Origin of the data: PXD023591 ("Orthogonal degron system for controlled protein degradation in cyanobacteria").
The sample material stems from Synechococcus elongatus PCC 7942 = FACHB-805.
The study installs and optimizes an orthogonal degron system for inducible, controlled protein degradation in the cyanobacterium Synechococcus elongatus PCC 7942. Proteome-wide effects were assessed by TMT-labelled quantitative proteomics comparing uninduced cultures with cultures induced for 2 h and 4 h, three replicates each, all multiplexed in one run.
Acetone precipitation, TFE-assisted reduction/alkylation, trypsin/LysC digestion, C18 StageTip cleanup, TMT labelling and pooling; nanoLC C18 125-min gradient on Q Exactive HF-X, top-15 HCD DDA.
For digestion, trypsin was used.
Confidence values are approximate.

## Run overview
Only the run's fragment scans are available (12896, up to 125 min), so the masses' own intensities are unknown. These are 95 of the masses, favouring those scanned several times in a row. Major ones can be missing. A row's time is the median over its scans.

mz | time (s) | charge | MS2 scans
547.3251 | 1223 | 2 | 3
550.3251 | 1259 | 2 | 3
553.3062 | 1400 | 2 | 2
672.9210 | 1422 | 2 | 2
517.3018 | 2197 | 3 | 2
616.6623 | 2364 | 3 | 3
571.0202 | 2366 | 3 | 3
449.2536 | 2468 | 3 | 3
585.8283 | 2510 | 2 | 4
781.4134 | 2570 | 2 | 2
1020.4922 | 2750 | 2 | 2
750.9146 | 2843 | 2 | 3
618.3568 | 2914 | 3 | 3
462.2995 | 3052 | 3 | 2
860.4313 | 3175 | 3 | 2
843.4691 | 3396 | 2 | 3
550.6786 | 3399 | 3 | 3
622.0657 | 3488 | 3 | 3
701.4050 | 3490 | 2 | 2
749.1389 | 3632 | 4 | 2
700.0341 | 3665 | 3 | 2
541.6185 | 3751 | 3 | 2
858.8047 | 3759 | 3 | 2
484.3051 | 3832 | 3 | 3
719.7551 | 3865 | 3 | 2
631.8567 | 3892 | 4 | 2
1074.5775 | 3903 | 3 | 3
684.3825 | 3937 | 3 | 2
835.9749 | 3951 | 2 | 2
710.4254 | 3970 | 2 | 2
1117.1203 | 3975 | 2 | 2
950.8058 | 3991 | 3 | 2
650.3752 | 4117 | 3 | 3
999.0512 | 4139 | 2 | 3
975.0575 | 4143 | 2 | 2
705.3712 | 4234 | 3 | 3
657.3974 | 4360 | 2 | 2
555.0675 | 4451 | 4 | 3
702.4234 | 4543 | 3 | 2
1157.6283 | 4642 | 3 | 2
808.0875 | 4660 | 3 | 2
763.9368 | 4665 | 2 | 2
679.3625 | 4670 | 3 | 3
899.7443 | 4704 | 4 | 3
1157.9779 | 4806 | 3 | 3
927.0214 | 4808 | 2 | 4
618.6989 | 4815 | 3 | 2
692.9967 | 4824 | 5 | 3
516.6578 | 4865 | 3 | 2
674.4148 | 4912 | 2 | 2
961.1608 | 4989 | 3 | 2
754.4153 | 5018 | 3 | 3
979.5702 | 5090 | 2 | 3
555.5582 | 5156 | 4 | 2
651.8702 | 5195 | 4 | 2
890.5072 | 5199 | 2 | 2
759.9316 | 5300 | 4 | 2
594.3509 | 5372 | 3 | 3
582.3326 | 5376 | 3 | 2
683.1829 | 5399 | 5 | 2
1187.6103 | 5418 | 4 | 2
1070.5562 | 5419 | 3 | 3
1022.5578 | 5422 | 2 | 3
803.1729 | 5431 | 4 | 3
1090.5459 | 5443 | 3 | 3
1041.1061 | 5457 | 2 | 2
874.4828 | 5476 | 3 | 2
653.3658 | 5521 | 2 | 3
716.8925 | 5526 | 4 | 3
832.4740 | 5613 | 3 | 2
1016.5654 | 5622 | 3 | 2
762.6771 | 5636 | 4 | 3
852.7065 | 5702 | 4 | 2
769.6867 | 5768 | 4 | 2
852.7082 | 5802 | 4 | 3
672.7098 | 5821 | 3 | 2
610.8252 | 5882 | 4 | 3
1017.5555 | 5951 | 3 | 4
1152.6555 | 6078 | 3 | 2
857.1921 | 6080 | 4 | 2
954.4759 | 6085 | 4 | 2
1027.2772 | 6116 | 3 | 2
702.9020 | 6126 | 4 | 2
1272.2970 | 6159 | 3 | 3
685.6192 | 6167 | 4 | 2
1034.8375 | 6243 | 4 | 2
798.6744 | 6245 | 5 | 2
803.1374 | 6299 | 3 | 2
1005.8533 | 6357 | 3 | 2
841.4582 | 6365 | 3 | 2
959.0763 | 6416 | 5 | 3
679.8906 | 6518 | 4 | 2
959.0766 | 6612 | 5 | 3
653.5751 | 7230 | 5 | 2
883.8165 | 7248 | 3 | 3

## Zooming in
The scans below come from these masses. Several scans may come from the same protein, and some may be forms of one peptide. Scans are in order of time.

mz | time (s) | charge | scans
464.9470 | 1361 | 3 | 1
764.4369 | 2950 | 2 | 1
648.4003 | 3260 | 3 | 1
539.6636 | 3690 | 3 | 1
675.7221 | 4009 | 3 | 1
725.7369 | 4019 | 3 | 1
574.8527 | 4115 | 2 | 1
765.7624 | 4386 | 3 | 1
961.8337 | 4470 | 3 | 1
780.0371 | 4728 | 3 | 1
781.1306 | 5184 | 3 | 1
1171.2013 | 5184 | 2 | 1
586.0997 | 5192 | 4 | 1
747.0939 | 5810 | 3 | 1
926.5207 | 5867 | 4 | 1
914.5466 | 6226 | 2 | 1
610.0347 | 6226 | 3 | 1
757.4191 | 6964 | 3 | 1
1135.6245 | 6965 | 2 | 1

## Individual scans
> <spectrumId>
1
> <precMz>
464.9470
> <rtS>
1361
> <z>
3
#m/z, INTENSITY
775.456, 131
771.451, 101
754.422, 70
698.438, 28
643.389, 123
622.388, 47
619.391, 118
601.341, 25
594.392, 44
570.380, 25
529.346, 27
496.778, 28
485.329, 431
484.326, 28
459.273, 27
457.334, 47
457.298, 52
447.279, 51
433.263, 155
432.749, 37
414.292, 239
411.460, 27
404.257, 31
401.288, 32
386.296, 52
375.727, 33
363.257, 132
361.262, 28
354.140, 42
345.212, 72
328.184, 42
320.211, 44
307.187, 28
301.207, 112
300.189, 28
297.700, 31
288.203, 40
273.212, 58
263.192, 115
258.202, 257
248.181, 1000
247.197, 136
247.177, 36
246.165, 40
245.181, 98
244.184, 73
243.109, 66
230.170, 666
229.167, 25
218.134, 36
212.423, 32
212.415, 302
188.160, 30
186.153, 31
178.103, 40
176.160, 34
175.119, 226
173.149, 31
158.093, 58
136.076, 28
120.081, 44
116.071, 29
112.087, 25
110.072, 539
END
Peak annotations: 175.119 y1 +R, 288.203 y2 +L, 401.288 y3 +I, 529.346 y4 +Q, 643.389 y5 +N, 771.451 y6 +Q, 301.207 b1 +[+229.1629]-A, 414.292 b2 +I, 485.329 b3 +A, 622.388 b4 +H, 375.727 b5 2+ +Q, 432.749 b6 2+ +N, 496.778 b7 2+ +Q, 158.093 y1-NH3, 754.422 y6-NH3, 273.212 a1, 386.296 a2, 457.334 a3, 594.392 a4, 459.273 prec-NH3 3+, 110.072 immonium H, 112.087 immonium R-NH3, 230.170 cleaved tag
Matches:
  [+229.1629]-AIAHQNQILR	confident, 99%

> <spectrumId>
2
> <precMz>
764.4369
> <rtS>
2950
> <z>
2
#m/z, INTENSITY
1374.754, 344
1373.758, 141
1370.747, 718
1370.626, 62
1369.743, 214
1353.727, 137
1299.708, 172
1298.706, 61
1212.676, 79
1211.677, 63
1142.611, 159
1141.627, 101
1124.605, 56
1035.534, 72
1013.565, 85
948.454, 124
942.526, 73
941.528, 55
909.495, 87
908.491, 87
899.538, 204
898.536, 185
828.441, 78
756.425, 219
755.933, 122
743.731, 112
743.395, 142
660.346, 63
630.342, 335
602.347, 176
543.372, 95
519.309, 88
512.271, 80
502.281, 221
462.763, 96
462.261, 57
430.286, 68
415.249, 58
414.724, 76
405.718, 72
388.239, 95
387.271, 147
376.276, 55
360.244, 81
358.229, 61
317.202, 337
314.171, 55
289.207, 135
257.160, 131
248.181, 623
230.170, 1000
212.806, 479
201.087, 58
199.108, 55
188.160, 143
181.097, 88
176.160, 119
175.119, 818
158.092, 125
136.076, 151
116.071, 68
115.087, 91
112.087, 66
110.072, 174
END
Peak annotations: 175.119 y1 +R, 387.271 y3 +IV, 898.536 y8, 1211.677 y11 +ANQ, 317.202 b1 +[+229.1629]-S, 388.239 b2 +A, 502.281 b3 +N, 630.342 b4 +Q, 828.441 b6 +PT, 941.528 b7 +L, 158.092 y1-NH3, 257.160 y2-NH3, 289.207 a1, 360.244 a2, 602.347 a4, 314.171 internal LAE, 512.271 internal PTLAE, 112.087 immonium R-NH3, 230.170 cleaved tag, 899.538 y8 M+1, 1212.676 y11 M+1
Matches:
  [+229.1629]-SANQPTLAEIVR	confident, 99%

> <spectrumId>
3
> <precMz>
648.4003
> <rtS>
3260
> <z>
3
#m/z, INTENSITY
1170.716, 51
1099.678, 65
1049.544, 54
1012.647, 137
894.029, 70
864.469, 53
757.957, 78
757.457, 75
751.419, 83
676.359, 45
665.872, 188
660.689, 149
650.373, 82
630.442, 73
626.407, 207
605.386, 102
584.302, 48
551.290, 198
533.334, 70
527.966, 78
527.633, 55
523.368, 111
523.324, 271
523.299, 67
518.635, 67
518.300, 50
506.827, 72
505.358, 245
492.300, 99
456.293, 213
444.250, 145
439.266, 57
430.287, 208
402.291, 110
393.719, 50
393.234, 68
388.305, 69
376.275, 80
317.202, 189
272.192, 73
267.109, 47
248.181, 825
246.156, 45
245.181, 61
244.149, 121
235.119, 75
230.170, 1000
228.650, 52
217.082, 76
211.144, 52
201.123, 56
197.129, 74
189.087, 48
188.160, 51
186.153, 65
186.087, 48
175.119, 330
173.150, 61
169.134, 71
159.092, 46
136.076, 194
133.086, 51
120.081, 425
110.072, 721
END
Peak annotations: 175.119 y1 +R, 246.156 y2 +A, 1012.647 y8, 506.827 y8 2+, 1099.678 y9 +S, 1170.716 y10 +A, 757.457 y13 2+ +PVF, 317.202 b1 +[+229.1629]-S, 430.287 b2 +I, 626.407 b4 +PV, 402.291 a2, 120.081 immonium F, 230.170 cleaved tag, 757.957 y13 2+ M+1
Matches:
  [+229.1629]-SIPVFASPAAAK[+229.1629]VAR	confident, 99%

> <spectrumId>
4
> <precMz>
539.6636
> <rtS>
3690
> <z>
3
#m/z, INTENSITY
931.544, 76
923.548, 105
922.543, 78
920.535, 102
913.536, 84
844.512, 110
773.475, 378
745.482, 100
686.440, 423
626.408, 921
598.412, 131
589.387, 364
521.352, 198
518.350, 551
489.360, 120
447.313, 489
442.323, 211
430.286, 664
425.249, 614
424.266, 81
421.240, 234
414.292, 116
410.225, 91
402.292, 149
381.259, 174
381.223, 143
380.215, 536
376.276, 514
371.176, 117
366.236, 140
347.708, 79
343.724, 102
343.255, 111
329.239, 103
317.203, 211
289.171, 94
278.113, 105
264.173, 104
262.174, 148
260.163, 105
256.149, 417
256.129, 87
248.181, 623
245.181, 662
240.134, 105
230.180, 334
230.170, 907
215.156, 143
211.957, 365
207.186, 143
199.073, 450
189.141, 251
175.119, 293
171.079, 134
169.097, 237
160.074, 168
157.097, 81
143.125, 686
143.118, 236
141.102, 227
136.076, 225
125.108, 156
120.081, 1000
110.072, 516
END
Against scan 3, this peptide measures about 326.21 Da lighter. The peaks in common include that scan's b1, b2 and b4. Moved by the same mass, divided by the ion's charge: that scan's y8 to 686.440 (y5 here), y8 2+ to 343.724 (y5 2+ here).
Peak annotations: 376.276 y1 +K[+229.1629], 447.313 y2 +A, 518.350 y3 +A, 589.387 y4 +A, 686.440 y5 +P, 343.724 y5 2+, 317.203 b1 +[+229.1629]-S, 430.286 b2 +I, 626.408 b4 +PV, 773.475 b5 +F, 844.512 b6 +A, 931.544 b7 +S, 913.536 b7-H2O, 402.292 a2, 598.412 a4, 745.482 a5, 240.134 internal PAA, 256.129 internal ASP, 120.081 immonium F, 230.170 cleaved tag
Matches:
  [+229.1629]-SIPVFASPAAAK[+229.1629]	confident, 99%

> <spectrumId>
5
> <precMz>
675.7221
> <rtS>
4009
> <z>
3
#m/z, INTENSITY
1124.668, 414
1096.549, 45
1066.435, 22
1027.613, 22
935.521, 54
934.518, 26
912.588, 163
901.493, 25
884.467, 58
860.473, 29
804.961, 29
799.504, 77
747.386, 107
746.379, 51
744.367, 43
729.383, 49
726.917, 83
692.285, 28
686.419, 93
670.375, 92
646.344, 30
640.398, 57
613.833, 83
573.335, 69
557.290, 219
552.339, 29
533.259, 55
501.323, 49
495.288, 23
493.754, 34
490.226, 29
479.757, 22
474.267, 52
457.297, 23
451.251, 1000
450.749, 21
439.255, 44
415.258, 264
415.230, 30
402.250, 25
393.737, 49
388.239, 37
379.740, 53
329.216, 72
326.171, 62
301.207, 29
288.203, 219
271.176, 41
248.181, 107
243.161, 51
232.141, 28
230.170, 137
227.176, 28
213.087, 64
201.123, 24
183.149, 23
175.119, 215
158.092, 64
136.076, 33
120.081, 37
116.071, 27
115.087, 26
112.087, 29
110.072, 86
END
Peak annotations: 175.119 y1 +R, 288.203 y2 +L, 474.267 y4 +GE, 573.335 y5 +V, 686.419 y6 +L, 799.504 y7 +I, 912.588 y8 +I, 1027.613 y9 +D, 1124.668 y10 +P, 301.207 b1 +[+229.1629]-A, 388.239 b2 +S, 501.323 b3 +L, 329.216 b4 2+ +R, 393.737 b5 2+ +E, 901.493 b6 +D, 451.251 b6 2+, 557.290 b8 2+ +PD, 613.833 b9 2+ +I, 670.375 b10 2+ +I, 726.917 b11 2+ +L, 804.961 b13 2+ +VG, 158.092 y1-NH3, 271.176 y2-NH3, 640.398 b4-NH3, 884.467 b6-NH3, 1096.549 b8-NH3, 860.473 b14-H2O 2+, 201.123 internal SL, 213.087 internal DP, 227.176 internal II, 326.171 internal PDI, 439.255 internal PDII, 552.339 internal PDIIL, 112.087 immonium R-NH3, 230.170 cleaved tag
Matches:
  [+229.1629]-ASLREDPDIILVGELR	confident, 99%
Probable co-eluting peptide: [+229.1629]-GMDITIVTSANSDEEGR (3+, m/z 675.33): 232.141 y2, 490.226 y4, 533.259 b3, 646.344 b4, 692.285 y6, 747.386 b5

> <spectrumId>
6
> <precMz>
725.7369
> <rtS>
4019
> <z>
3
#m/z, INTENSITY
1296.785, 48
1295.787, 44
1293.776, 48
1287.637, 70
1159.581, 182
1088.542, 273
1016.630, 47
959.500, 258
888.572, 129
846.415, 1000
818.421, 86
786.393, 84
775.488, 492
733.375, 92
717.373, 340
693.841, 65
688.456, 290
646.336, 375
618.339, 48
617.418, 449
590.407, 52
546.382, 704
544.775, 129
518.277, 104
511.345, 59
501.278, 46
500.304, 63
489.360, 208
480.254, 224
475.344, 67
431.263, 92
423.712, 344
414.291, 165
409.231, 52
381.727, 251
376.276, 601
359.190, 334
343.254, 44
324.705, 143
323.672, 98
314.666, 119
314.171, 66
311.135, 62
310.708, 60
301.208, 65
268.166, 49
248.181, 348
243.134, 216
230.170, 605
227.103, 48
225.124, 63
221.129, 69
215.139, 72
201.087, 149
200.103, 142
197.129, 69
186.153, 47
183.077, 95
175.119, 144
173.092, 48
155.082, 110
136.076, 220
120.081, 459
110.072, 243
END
Peak annotations: 376.276 y1 +K[+229.1629], 489.360 y2 +L, 546.382 y3 +G, 617.418 y4 +A, 688.456 y5 +A, 775.488 y6 +S, 888.572 y7 +L, 1016.630 y8 +Q, 518.277 b4, 646.336 b5 +Q, 717.373 b6 +A, 846.415 b7 +E, 959.500 b8 +L, 1088.542 b9 +E, 1159.581 b10 +A, 1287.637 b11 +Q, 500.304 y8-NH3 2+, 618.339 a5, 818.421 a7, 173.092 internal AE-CO, 183.077 internal AE-H2O, 200.103 internal QA, 201.087 internal AE, 215.139 internal EL-CO, 225.124 internal EL-H2O, 243.134 internal EL, 314.171 internal AEL, 230.170 cleaved tag
Matches:
  [+229.1629]-GSGSQAELEAQLSAAGLK[+229.1629]	confident, 99%

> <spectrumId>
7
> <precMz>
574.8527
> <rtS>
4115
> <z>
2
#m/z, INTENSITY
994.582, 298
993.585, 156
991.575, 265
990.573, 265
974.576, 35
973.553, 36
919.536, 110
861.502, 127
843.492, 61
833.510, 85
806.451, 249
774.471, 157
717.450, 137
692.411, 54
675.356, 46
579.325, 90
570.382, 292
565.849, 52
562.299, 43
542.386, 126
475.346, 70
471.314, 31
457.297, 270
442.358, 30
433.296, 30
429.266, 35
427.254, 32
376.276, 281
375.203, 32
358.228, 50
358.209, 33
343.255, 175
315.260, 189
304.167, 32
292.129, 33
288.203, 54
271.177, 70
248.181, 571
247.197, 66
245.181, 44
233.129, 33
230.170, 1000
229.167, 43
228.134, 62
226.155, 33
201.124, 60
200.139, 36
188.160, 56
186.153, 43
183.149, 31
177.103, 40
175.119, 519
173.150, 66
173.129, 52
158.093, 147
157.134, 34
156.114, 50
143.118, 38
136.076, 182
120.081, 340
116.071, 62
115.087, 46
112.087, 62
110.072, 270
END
Peak annotations: 175.119 y1 +R, 288.203 y2 +L, 579.325 y5 +FGS, 692.411 y6 +I, 806.451 y7 +N, 343.255 b1 +[+229.1629]-I, 457.297 b2 +N, 570.382 b3 +I, 717.450 b4 +F, 774.471 b5 +G, 861.502 b6 +S, 158.093 y1-NH3, 271.177 y2-NH3, 358.209 y3-NH3, 562.299 y5-NH3, 843.492 b6-H2O, 315.260 a1, 542.386 a3, 833.510 a6, 565.849 prec-H2O 2+, 292.129 internal FGS, 375.203 internal NIF, 112.087 immonium R-NH3, 120.081 immonium F, 230.170 cleaved tag
Matches:
  [+229.1629]-INIFGSLR	confident, 99%

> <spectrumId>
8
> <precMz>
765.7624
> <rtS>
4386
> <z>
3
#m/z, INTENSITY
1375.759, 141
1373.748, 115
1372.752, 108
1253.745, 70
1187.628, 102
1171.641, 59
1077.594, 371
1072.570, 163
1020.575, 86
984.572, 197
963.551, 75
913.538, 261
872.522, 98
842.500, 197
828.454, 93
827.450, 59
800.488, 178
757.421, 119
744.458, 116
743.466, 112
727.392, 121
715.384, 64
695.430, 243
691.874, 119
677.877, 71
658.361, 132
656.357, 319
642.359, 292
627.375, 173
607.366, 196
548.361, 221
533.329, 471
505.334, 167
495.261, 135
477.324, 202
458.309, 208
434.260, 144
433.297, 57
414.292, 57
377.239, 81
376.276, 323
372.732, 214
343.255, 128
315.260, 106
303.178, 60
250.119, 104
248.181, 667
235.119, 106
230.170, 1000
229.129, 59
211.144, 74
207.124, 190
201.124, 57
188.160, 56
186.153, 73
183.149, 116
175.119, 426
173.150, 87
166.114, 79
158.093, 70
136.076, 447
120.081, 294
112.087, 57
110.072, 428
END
Peak annotations: 376.276 y1 +K[+229.1629], 477.324 y2 +T, 548.361 y3 +A, 695.430 y4 +F, 842.500 y5 +F, 913.538 y6 +A, 984.572 y7 +A, 377.239 b1 +[+229.1629]-F, 434.260 b2 +G, 533.329 b3 +V, 743.466 b5 +PL, 800.488 b6 +G, 963.551 b7 +Y, 1020.575 b8 +G, 1077.594 b9 +G, 656.357 b11 2+ +PH, 691.874 b12 2+ +A, 727.392 b13 2+ +A, 505.334 a3, 183.149 internal PL-CO, 207.124 internal PH-CO, 211.144 internal PL, 235.119 internal PH, 110.072 immonium H, 120.081 immonium F, 136.076 immonium Y, 230.170 cleaved tag
Matches:
  [+229.1629]-FGVPLGYGGPHAAFFATK[+229.1629]	confident, 99%
Probable co-eluting peptide: [+229.1629]-LAEDVSLDVIAR (2+, m/z 765.44): 175.119 y1, 414.292 b2, 458.309 y4, 658.361 b4, 872.522 y8, 1072.570 b8, 1171.641 b9, 1187.628 y11

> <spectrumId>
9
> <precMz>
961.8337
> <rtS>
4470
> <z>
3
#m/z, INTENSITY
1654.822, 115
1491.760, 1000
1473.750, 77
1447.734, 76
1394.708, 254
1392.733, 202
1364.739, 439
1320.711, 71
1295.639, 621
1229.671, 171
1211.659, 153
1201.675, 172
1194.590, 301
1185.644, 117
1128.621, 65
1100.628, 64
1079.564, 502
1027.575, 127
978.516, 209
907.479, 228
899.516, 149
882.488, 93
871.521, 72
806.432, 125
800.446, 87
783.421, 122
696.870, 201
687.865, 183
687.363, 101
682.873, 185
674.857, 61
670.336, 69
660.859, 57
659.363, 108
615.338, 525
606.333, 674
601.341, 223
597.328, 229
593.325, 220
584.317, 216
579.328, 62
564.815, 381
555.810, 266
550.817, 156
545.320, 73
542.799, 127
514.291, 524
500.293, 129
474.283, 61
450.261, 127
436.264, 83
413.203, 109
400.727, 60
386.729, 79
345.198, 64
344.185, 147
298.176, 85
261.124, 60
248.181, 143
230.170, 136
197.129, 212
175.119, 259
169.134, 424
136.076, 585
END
Peak annotations: 175.119 y1 +R, 474.283 y3 +WL, 545.320 y4 +A, 659.363 y5 +N, 806.432 y6 +F, 907.479 y7 +T, 978.516 y8 +A, 1079.564 y9 +T, 1194.590 y10 +D, 1295.639 y11 +T, 1394.708 y12 +V, 1491.760 y13 +P, 1654.822 y14 +Y, 345.198 b1 +[+229.1629]-D, 687.363 b4 +RGE, 344.185 b4 2+, 800.446 b5 +I, 400.727 b5 2+, 899.516 b6 +V, 450.261 b6 2+, 1027.575 b7 +Q, 514.291 b7 2+, 1128.621 b8 +T, 564.815 b8 2+, 1229.671 b9 +T, 615.338 b9 2+, 1392.733 b10 +Y, 696.870 b10 2+, 1473.750 y13-H2O, 670.336 b4-NH3, 783.421 b5-NH3, 882.488 b6-NH3, 555.810 b8-H2O 2+, 1211.659 b9-H2O, 606.333 b9-H2O 2+, 687.865 b10-H2O 2+, 871.521 a6, 1100.628 a8, 1201.675 a9, 1364.739 a10, 169.134 internal PV-CO, 197.129 internal PV, 261.124 internal YP, 298.176 internal PVT, 413.203 internal PVTD, 136.076 immonium Y, 230.170 cleaved tag
Matches:
  [+229.1629]-DRGEIVQTTYPVTDTATFNAWLR	confident, 99%

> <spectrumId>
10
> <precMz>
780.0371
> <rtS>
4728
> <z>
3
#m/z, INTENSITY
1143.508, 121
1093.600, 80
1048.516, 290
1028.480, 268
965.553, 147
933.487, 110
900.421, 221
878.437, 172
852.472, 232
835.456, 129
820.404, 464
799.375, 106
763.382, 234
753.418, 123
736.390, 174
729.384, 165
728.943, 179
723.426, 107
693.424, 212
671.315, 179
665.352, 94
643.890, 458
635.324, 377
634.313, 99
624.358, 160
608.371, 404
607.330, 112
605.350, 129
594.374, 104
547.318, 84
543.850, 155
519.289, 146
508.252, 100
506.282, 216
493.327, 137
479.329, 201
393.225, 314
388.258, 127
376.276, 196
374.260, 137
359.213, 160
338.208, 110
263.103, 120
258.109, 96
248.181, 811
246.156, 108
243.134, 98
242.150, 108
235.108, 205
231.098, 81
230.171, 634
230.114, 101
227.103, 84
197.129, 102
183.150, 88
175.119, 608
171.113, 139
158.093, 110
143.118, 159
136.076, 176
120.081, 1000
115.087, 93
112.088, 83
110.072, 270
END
Peak annotations: 175.119 y1 +R, 246.156 y2 +A, 393.225 y3 +F, 508.252 y4 +D, 671.315 y5 +Y, 799.375 y6 +Q, 900.421 y7 +T, 1028.480 y9 +GA, 1143.508 y10 +D, 359.213 b1 +[+229.1629]-E, 506.282 b2 +F, 635.324 b3 +E, 763.382 b4 +Q, 820.404 b5 +G, 933.487 b6 +L, 1048.516 b7 +D, 158.093 y1-NH3, 607.330 a3, 143.118 internal GL-CO, 171.113 internal GL, 230.114 internal TQ, 235.108 internal DF-CO, 258.109 internal EQ, 263.103 internal DF, 112.088 immonium R-NH3, 120.081 immonium F, 136.076 immonium Y, 230.171 cleaved tag
Matches:
  [+229.1629]-EFEQGLDFDGATQYDFAR	confident, 99%

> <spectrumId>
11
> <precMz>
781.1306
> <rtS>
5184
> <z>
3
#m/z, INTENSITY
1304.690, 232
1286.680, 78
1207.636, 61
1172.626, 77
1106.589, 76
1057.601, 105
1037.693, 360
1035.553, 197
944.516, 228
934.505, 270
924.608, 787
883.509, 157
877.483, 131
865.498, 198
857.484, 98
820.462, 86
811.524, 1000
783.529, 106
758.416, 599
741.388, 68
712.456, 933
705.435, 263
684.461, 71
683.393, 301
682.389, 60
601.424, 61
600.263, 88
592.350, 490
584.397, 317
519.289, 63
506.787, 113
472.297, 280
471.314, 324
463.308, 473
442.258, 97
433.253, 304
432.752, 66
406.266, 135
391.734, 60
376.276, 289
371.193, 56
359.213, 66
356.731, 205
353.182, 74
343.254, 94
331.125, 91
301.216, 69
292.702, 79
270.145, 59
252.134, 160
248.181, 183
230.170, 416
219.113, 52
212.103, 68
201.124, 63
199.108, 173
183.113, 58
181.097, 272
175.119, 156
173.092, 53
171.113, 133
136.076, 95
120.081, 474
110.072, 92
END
Peak annotations: 376.276 y1 +K[+229.1629], 463.308 y2 +S, 592.350 y3 +E, 705.435 y4 +I, 820.462 y5 +D, 877.483 y6 +G, 934.505 y7 +G, 1035.553 y8 +T, 1106.589 y9 +A, 1207.636 y10 +T, 1304.690 y11 +P, 343.254 b1 +[+229.1629]-L, 471.314 b2 +Q, 584.397 b3 +L, 712.456 b4 +Q, 811.524 b5 +V, 924.608 b6 +L, 1037.693 b7 +L, 1286.680 y11-H2O, 684.461 a4, 783.529 a5, 171.113 internal PT-CO, 173.092 internal TA, 181.097 internal PT-H2O, 199.108 internal PT, 252.134 internal PTA-H2O, 270.145 internal PTA, 331.125 internal TGGD, 371.193 internal PTAT, 230.170 cleaved tag
Matches:
  [+229.1629]-LQLQVLLPTATGGDIESK[+229.1629]	confident, 99%
Probable co-eluting peptide: [+229.1629]-EIPNVTFAADLSVPTINTGR (3+, m/z 782.09): 175.119 y1, 472.297 b2, 683.393 b4, 758.416 y7, 857.484 y8, 883.509 b6, 944.516 y9, 1057.601 y10, 1172.626 y11

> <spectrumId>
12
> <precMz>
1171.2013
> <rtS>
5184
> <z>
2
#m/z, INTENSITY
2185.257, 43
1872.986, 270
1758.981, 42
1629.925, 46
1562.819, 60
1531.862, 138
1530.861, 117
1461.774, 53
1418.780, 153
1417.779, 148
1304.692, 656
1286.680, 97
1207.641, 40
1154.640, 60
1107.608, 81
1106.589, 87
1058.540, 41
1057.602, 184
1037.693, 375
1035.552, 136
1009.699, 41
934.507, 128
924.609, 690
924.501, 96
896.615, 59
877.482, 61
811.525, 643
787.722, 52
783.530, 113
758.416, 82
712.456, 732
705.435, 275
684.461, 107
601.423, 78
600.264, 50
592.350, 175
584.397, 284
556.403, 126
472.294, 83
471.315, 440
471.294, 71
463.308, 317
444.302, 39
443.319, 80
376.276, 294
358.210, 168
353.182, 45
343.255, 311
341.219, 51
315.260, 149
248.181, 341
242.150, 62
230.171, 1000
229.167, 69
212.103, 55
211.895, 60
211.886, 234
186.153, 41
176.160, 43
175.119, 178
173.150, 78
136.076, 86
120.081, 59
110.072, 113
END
The same neutral mass as scan 11, in a different charge state and at about the same time. The peaks in common include that scan's y3, y4, y6, y7, y8, y9, y10 and y11.
Peak annotations: 376.276 y1 +K[+229.1629], 463.308 y2 +S, 592.350 y3 +E, 705.435 y4 +I, 877.482 y6 +GD, 934.507 y7 +G, 1035.552 y8 +T, 1106.589 y9 +A, 1207.641 y10 +T, 1304.692 y11 +P, 1417.779 y12 +L, 1530.861 y13 +L, 1629.925 y14 +V, 343.255 b1 +[+229.1629]-L, 471.315 b2 +Q, 584.397 b3 +L, 712.456 b4 +Q, 811.525 b5 +V, 924.609 b6 +L, 1037.693 b7 +L, 1286.680 y11-H2O, 315.260 a1, 443.319 a2, 556.403 a3, 684.461 a4, 783.530 a5, 896.615 a6, 1009.699 a7, 242.150 internal QL, 341.219 internal LQV, 230.171 cleaved tag, 1418.780 y12 M+1, 1531.862 y13 M+1
Matches:
  [+229.1629]-LQLQVLLPTATGGDIESK[+229.1629]	fairly confident, 90%

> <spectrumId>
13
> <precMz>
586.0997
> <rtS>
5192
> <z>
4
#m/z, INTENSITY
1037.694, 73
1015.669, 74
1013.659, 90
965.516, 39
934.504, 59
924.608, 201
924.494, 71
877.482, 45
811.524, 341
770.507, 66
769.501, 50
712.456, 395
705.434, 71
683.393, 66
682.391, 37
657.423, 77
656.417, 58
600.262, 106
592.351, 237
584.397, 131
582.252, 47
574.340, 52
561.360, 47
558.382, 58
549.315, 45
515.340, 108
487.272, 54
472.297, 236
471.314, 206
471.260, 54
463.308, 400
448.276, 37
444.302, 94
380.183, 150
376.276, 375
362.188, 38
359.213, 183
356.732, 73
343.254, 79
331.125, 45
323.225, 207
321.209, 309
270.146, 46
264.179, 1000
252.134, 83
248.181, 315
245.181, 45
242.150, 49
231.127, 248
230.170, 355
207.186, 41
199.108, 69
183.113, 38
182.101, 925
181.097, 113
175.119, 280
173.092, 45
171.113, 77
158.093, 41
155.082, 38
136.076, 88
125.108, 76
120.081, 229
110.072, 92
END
The same neutral mass as scan 11, at another charge and at about the same time. Recurring here: that scan's b6, b7, y1, y2, y3, y4, y6 and y7.
Peak annotations: 376.276 y1 +K[+229.1629], 463.308 y2 +S, 592.351 y3 +E, 705.434 y4 +I, 877.482 y6 +GD, 934.504 y7 +G, 343.254 b1 +[+229.1629]-L, 471.314 b2 +Q, 584.397 b3 +L, 712.456 b4 +Q, 811.524 b5 +V, 924.608 b6 +L, 1037.694 b7 +L, 574.340 y3-H2O, 252.134 internal PTA-H2O, 270.146 internal PTA, 331.125 internal TGGD, 230.170 cleaved tag
Matches:
  [+229.1629]-LQLQVLLPTATGGDIESK[+229.1629]	confident, 99%

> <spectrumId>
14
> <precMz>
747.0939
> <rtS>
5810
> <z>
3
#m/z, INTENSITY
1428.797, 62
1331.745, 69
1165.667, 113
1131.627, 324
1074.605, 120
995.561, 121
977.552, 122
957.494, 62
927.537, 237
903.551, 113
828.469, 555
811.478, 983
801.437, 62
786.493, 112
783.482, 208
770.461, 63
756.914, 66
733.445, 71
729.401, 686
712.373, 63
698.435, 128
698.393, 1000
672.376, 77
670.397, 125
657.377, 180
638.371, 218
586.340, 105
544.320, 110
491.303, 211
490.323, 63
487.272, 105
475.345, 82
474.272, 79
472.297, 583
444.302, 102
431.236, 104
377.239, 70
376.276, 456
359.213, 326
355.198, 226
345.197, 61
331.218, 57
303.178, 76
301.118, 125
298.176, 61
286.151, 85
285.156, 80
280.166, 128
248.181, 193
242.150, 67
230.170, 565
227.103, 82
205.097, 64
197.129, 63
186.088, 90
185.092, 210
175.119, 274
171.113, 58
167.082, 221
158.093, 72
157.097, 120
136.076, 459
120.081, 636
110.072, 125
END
Peak annotations: 175.119 y1 +R, 303.178 y2 +Q, 431.236 y3 +Q, 544.320 y4 +L, 672.376 y5 +Q, 729.401 y6 +G, 828.469 y7 +V, 927.537 y8 +V, 1074.605 y9 +F, 1131.627 y10 +G, 1331.745 y12 +SL, 1428.797 y13 +P, 359.213 b1 +[+229.1629]-E, 472.297 b2 +I, 698.393 b4 +PE, 811.478 b5 +I, 995.561 b7 +PS, 1165.667 b9 +LG, 158.093 y1-NH3, 286.151 y2-NH3, 712.373 y6-NH3, 977.552 b7-H2O, 331.218 a1, 444.302 a2, 670.397 a4, 783.482 a5, 157.097 internal VG, 167.082 internal PS-H2O, 171.113 internal LG, 185.092 internal PS, 186.088 internal GQ, 205.097 internal GF, 227.103 internal PE, 242.150 internal QL, 280.166 internal IPS-H2O, 285.156 internal VGQ, 298.176 internal IPS, 355.198 internal PSLG, 120.081 immonium F, 230.170 cleaved tag
Matches:
  [+229.1629]-EIPEIPSLGFVVGQLQQR	confident, 99%

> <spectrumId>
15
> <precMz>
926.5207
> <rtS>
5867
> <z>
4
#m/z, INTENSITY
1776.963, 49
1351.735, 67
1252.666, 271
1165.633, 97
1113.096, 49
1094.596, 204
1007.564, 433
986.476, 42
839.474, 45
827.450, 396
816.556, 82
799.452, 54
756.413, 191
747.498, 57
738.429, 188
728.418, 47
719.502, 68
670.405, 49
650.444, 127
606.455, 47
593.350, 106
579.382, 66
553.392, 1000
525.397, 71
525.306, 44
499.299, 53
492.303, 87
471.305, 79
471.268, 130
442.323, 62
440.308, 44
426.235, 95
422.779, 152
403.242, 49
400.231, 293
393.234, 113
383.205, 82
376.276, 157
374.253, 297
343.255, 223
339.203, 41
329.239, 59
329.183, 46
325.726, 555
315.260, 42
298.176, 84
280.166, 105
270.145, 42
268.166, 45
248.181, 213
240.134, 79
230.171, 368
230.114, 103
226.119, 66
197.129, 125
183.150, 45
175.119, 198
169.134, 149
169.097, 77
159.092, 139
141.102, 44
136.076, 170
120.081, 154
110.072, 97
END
Peak annotations: 175.119 y1 +R, 400.231 y3 +PQ, 499.299 y4 +V, 738.429 y7 +PAA, 839.474 y8 +T, 1007.564 y10 +PA, 1094.596 y11 +S, 1165.633 y12 +A, 1252.666 y13 +S, 1351.735 y14 +V, 1776.963 y18, 343.255 b1 +[+229.1629]-L, 440.308 b2 +P, 553.392 b3 +L, 650.444 b4 +P, 747.498 b5 +P, 383.205 y3-NH3, 315.260 a1, 525.397 a3, 719.502 a5, 141.102 internal PA-CO, 169.097 internal PA, 169.134 internal PV-CO, 197.129 internal PV, 226.119 internal PQ, 230.114 internal TQ, 240.134 internal PAA, 268.166 internal AVP, 270.145 internal PAT, 280.166 internal PVT-H2O, 298.176 internal PVT, 329.183 internal VTQ, 339.203 internal PAAV, 426.235 internal PVTQ, 525.306 internal PVTQV, 120.081 immonium F, 230.171 cleaved tag
Matches:
  [+229.1629]-LPLPPPPPPFGAGGLSAMPVTQVSASPATPAAVPQR	fairly confident, 90%

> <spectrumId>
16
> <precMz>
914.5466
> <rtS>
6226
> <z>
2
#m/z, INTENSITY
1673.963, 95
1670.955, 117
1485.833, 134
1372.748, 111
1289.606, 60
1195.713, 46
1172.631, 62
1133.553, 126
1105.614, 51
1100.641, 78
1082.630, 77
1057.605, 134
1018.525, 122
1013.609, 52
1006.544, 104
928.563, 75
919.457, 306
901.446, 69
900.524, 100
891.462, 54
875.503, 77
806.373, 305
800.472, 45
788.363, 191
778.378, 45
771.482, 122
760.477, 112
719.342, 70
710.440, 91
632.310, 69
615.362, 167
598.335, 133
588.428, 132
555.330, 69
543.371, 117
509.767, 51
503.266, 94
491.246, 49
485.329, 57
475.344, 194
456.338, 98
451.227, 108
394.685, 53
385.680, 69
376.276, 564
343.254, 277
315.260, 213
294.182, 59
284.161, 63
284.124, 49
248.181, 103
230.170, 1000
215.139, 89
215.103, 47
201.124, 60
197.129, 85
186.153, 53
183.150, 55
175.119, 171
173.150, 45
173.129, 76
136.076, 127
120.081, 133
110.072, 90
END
Peak annotations: 175.119 y1 +R, 615.362 y5, 928.563 y8 +LSL, 1057.605 y9 +E, 1172.631 y10 +D, 1372.748 y12 +SL, 1485.833 y13 +L, 343.254 b1 +[+229.1629]-I, 456.338 b2 +L, 543.371 b3 +S, 771.482 b5 +LD, 900.524 b6 +E, 1013.609 b7 +L, 1100.641 b8 +S, 598.335 y5-NH3, 1082.630 b8-H2O, 1195.713 b9-H2O, 315.260 a1, 294.182 internal PPV, 120.081 immonium F, 230.170 cleaved tag
Matches:
  [+229.1629]-ILSLDELSLPPVFR	confident, 99%
Probable co-eluting peptide: [+229.1629]-GTDESSIVDSSLTLVMDGDLVK[+229.1629] (3+, m/z 913.83): 376.276 y1, 475.344 y2, 503.266 b3, 588.428 y3, 632.310 b4, 719.342 b5, 760.477 y5, 806.373 b6, 875.503 y6, 919.457 b7, 1006.544 y7, 1018.525 b8, 1105.614 y8, 1133.553 b9

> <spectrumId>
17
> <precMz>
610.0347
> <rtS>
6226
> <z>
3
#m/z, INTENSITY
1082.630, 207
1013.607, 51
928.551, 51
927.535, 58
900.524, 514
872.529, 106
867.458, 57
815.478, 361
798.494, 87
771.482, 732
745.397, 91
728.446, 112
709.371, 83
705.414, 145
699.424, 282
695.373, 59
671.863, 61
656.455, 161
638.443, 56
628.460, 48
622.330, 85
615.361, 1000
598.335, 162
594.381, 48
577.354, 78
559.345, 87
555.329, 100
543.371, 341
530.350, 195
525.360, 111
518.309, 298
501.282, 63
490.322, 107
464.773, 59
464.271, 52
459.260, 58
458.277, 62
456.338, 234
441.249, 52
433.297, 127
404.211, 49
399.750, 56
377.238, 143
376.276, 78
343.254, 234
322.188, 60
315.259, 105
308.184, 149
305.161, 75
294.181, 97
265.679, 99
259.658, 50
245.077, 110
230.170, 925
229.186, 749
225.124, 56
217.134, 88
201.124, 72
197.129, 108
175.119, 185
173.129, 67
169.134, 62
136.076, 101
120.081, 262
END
Same neutral mass as scan 16, in a different charge state and at about the same time. Shared peaks include that scan's b1, b2, b3, b5, b6, b7, y1 and y5.
Peak annotations: 175.119 y1 +R, 322.188 y2 +F, 518.309 y4 +PV, 259.658 y4 2+, 615.361 y5 +P, 308.184 y5 2+, 728.446 y6 +L, 815.478 y7 +S, 343.254 b1 +[+229.1629]-I, 456.338 b2 +L, 543.371 b3 +S, 656.455 b4 +L, 771.482 b5 +D, 900.524 b6 +E, 1013.607 b7 +L, 305.161 y2-NH3, 501.282 y4-NH3, 598.335 y5-NH3, 525.360 b3-H2O, 638.443 b4-H2O, 1082.630 b8-H2O, 315.259 a1, 628.460 a4, 872.529 a6, 169.134 internal PV-CO, 173.129 internal LS-CO, 197.129 internal PV, 201.124 internal LS, 245.077 internal DE, 294.181 internal PPV, 441.249 internal PPVF, 120.081 immonium F, 230.170 cleaved tag
Matches:
  [+229.1629]-ILSLDELSLPPVFR	confident, 99%

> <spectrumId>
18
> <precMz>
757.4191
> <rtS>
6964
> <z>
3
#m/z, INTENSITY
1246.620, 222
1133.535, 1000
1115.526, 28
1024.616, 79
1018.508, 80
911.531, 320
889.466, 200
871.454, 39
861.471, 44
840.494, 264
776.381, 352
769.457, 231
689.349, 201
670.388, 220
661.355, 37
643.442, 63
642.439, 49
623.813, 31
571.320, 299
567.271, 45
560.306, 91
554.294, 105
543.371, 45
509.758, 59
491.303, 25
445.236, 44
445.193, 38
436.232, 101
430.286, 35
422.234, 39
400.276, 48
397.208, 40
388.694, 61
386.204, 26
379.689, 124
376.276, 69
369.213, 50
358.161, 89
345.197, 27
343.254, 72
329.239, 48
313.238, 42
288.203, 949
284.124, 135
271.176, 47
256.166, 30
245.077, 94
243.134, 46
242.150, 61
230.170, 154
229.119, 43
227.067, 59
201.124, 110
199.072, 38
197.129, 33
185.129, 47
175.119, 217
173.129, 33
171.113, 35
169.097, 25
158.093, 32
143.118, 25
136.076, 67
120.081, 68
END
Peak annotations: 175.119 y1 +R, 288.203 y2 +I, 571.320 y5 +PAD, 670.388 y6 +V, 769.457 y7 +V, 840.494 y8 +A, 911.531 y9 +A, 1024.616 y10 +L, 343.254 b1 +[+229.1629]-L, 400.276 b2 +G, 560.306 b3 +C[+57.0215], 689.349 b4 +E, 776.381 b5 +S, 889.466 b6 +L, 1018.508 b7 +E, 1133.535 b8 +D, 1246.620 b9 +L, 158.093 y1-NH3, 271.176 y2-NH3, 386.204 y3-NH3, 554.294 y5-NH3, 871.454 b6-H2O, 1115.526 b8-H2O, 661.355 a4, 861.471 a6, 143.118 internal AV-CO, 169.097 internal PA, 171.113 internal AV, 173.129 internal SL-CO, 185.129 internal LA, 197.129 internal VP, 201.124 internal SL, 227.067 internal ED-H2O, 229.119 internal DL, 242.150 internal AAV, 243.134 internal LE, 245.077 internal ED, 256.166 internal LAA, 284.124 internal PAD, 358.161 internal LED, 397.208 internal PADI, 445.193 internal SLED, 230.170 cleaved tag
Matches:
  [+229.1629]-LGC[+57.0215]ESLEDLLAAVVPADIR	confident, 99%

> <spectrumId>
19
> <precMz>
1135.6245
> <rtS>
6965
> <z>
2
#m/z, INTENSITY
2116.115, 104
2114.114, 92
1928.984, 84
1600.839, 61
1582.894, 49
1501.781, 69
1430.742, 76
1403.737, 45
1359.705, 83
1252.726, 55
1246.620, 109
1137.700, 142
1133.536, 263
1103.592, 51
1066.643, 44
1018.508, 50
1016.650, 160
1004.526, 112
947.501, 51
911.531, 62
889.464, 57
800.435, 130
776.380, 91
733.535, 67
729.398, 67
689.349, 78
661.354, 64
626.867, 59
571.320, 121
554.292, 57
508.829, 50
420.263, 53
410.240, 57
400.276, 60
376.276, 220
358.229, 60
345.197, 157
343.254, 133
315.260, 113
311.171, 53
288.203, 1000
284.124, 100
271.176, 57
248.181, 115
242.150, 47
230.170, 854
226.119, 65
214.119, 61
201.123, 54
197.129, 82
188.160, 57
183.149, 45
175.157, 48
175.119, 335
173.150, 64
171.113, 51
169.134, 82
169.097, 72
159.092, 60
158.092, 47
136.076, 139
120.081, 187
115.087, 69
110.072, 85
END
The same neutral mass as scan 18, at another charge and at about the same time. Recurring here: scan 18's b6, b7, b8, b9, y1, y2, y5 and y9.
Peak annotations: 175.119 y1 +R, 288.203 y2 +I, 571.320 y5 +PAD, 911.531 y9, 1137.700 y11 +LL, 1252.726 y12 +D, 626.867 y12 2+, 343.254 b1 +[+229.1629]-L, 400.276 b2 +G, 689.349 b4 +C[+57.0215]E, 776.380 b5 +S, 889.464 b6 +L, 1018.508 b7 +E, 1133.536 b8 +D, 1246.620 b9 +L, 1359.705 b10 +L, 1430.742 b11 +A, 1501.781 b12 +A, 1600.839 b13 +V, 158.092 y1-NH3, 271.176 y2-NH3, 554.292 y5-NH3, 315.260 a1, 661.354 a4, 169.097 internal PA, 169.134 internal VP-CO, 171.113 internal AV, 197.129 internal VP, 201.123 internal SL, 242.150 internal AAV, 284.124 internal PAD, 230.170 cleaved tag
Matches:
  [+229.1629]-LGC[+57.0215]ESLEDLLAAVVPADIR	confident, 99%

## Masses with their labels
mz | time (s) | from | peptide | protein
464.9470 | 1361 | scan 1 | [+229.1629]-AIAHQNQILR | gcvP
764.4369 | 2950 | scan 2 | [+229.1629]-SANQPTLAEIVR | Twitching motility protein (Q31KP0)
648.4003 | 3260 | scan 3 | [+229.1629]-SIPVFASPAAAK[+229.1629]VAR | Metallo-beta-lactamase domain-containing protein (Q31Q32)
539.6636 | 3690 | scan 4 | [+229.1629]-SIPVFASPAAAK[+229.1629] | Metallo-beta-lactamase domain-containing protein (Q31Q32)
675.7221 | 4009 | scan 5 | [+229.1629]-ASLREDPDIILVGELR | Twitching motility protein (Q31KP0)
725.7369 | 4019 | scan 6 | [+229.1629]-GSGSQAELEAQLSAAGLK[+229.1629] | Metallo-beta-lactamase domain-containing protein (Q31Q32)
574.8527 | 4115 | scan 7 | [+229.1629]-INIFGSLR | Twitching motility protein (Q31KP0)
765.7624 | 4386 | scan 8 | [+229.1629]-FGVPLGYGGPHAAFFATK[+229.1629] | gcvP
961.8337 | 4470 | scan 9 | [+229.1629]-DRGEIVQTTYPVTDTATFNAWLR | Twitching motility protein (Q31KP0)
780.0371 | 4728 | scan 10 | [+229.1629]-EFEQGLDFDGATQYDFAR | Twitching motility protein (Q31KP0)
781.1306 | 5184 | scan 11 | [+229.1629]-LQLQVLLPTATGGDIESK[+229.1629] | Metallo-beta-lactamase domain-containing protein (Q31Q32)
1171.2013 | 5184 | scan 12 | [+229.1629]-LQLQVLLPTATGGDIESK[+229.1629] | Metallo-beta-lactamase domain-containing protein (Q31Q32)
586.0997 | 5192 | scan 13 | [+229.1629]-LQLQVLLPTATGGDIESK[+229.1629] | Metallo-beta-lactamase domain-containing protein (Q31Q32)
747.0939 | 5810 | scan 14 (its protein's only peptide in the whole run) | [+229.1629]-EIPEIPSLGFVVGQLQQR | DEAD/DEAH box helicase-like (Q31NL5) (rests on one peptide)
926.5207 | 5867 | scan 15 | [+229.1629]-LPLPPPPPPFGAGGLSAMPVTQVSASPATPAAVPQR | Twitching motility protein (Q31KP0)
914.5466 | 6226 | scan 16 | [+229.1629]-ILSLDELSLPPVFR | Twitching motility protein (Q31KP0)
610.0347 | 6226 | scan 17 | [+229.1629]-ILSLDELSLPPVFR | Twitching motility protein (Q31KP0)
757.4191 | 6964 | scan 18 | [+229.1629]-LGC[+57.0215]ESLEDLLAAVVPADIR | gcvP
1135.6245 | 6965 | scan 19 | [+229.1629]-LGC[+57.0215]ESLEDLLAAVVPADIR | gcvP

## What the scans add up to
- Scans 1, 8, 18 and 19: 3 peptides of Glycine dehydrogenase (decarboxylating) (gcvP, Q31LJ2). These scans cover residues 27-45, 67-76 and 266-283 of its 953 residues.
- Scans 2, 5, 7, 9, 10, 15, 16 and 17: 7 peptides of Twitching motility protein (Synpcc7942_2349, Q31KP0). These scans cover residues 7-54, 76-98, 108-125, 128-135, 148-161 and 236-251 of its 397 residues.
- Scans 3, 4, 6, 11, 12 and 13: 4 peptides of Metallo-beta-lactamase domain-containing protein (Synpcc7942_0805, Q31Q32). These scans cover residues 77-91, 188-205 and 214-231 of its 248 residues.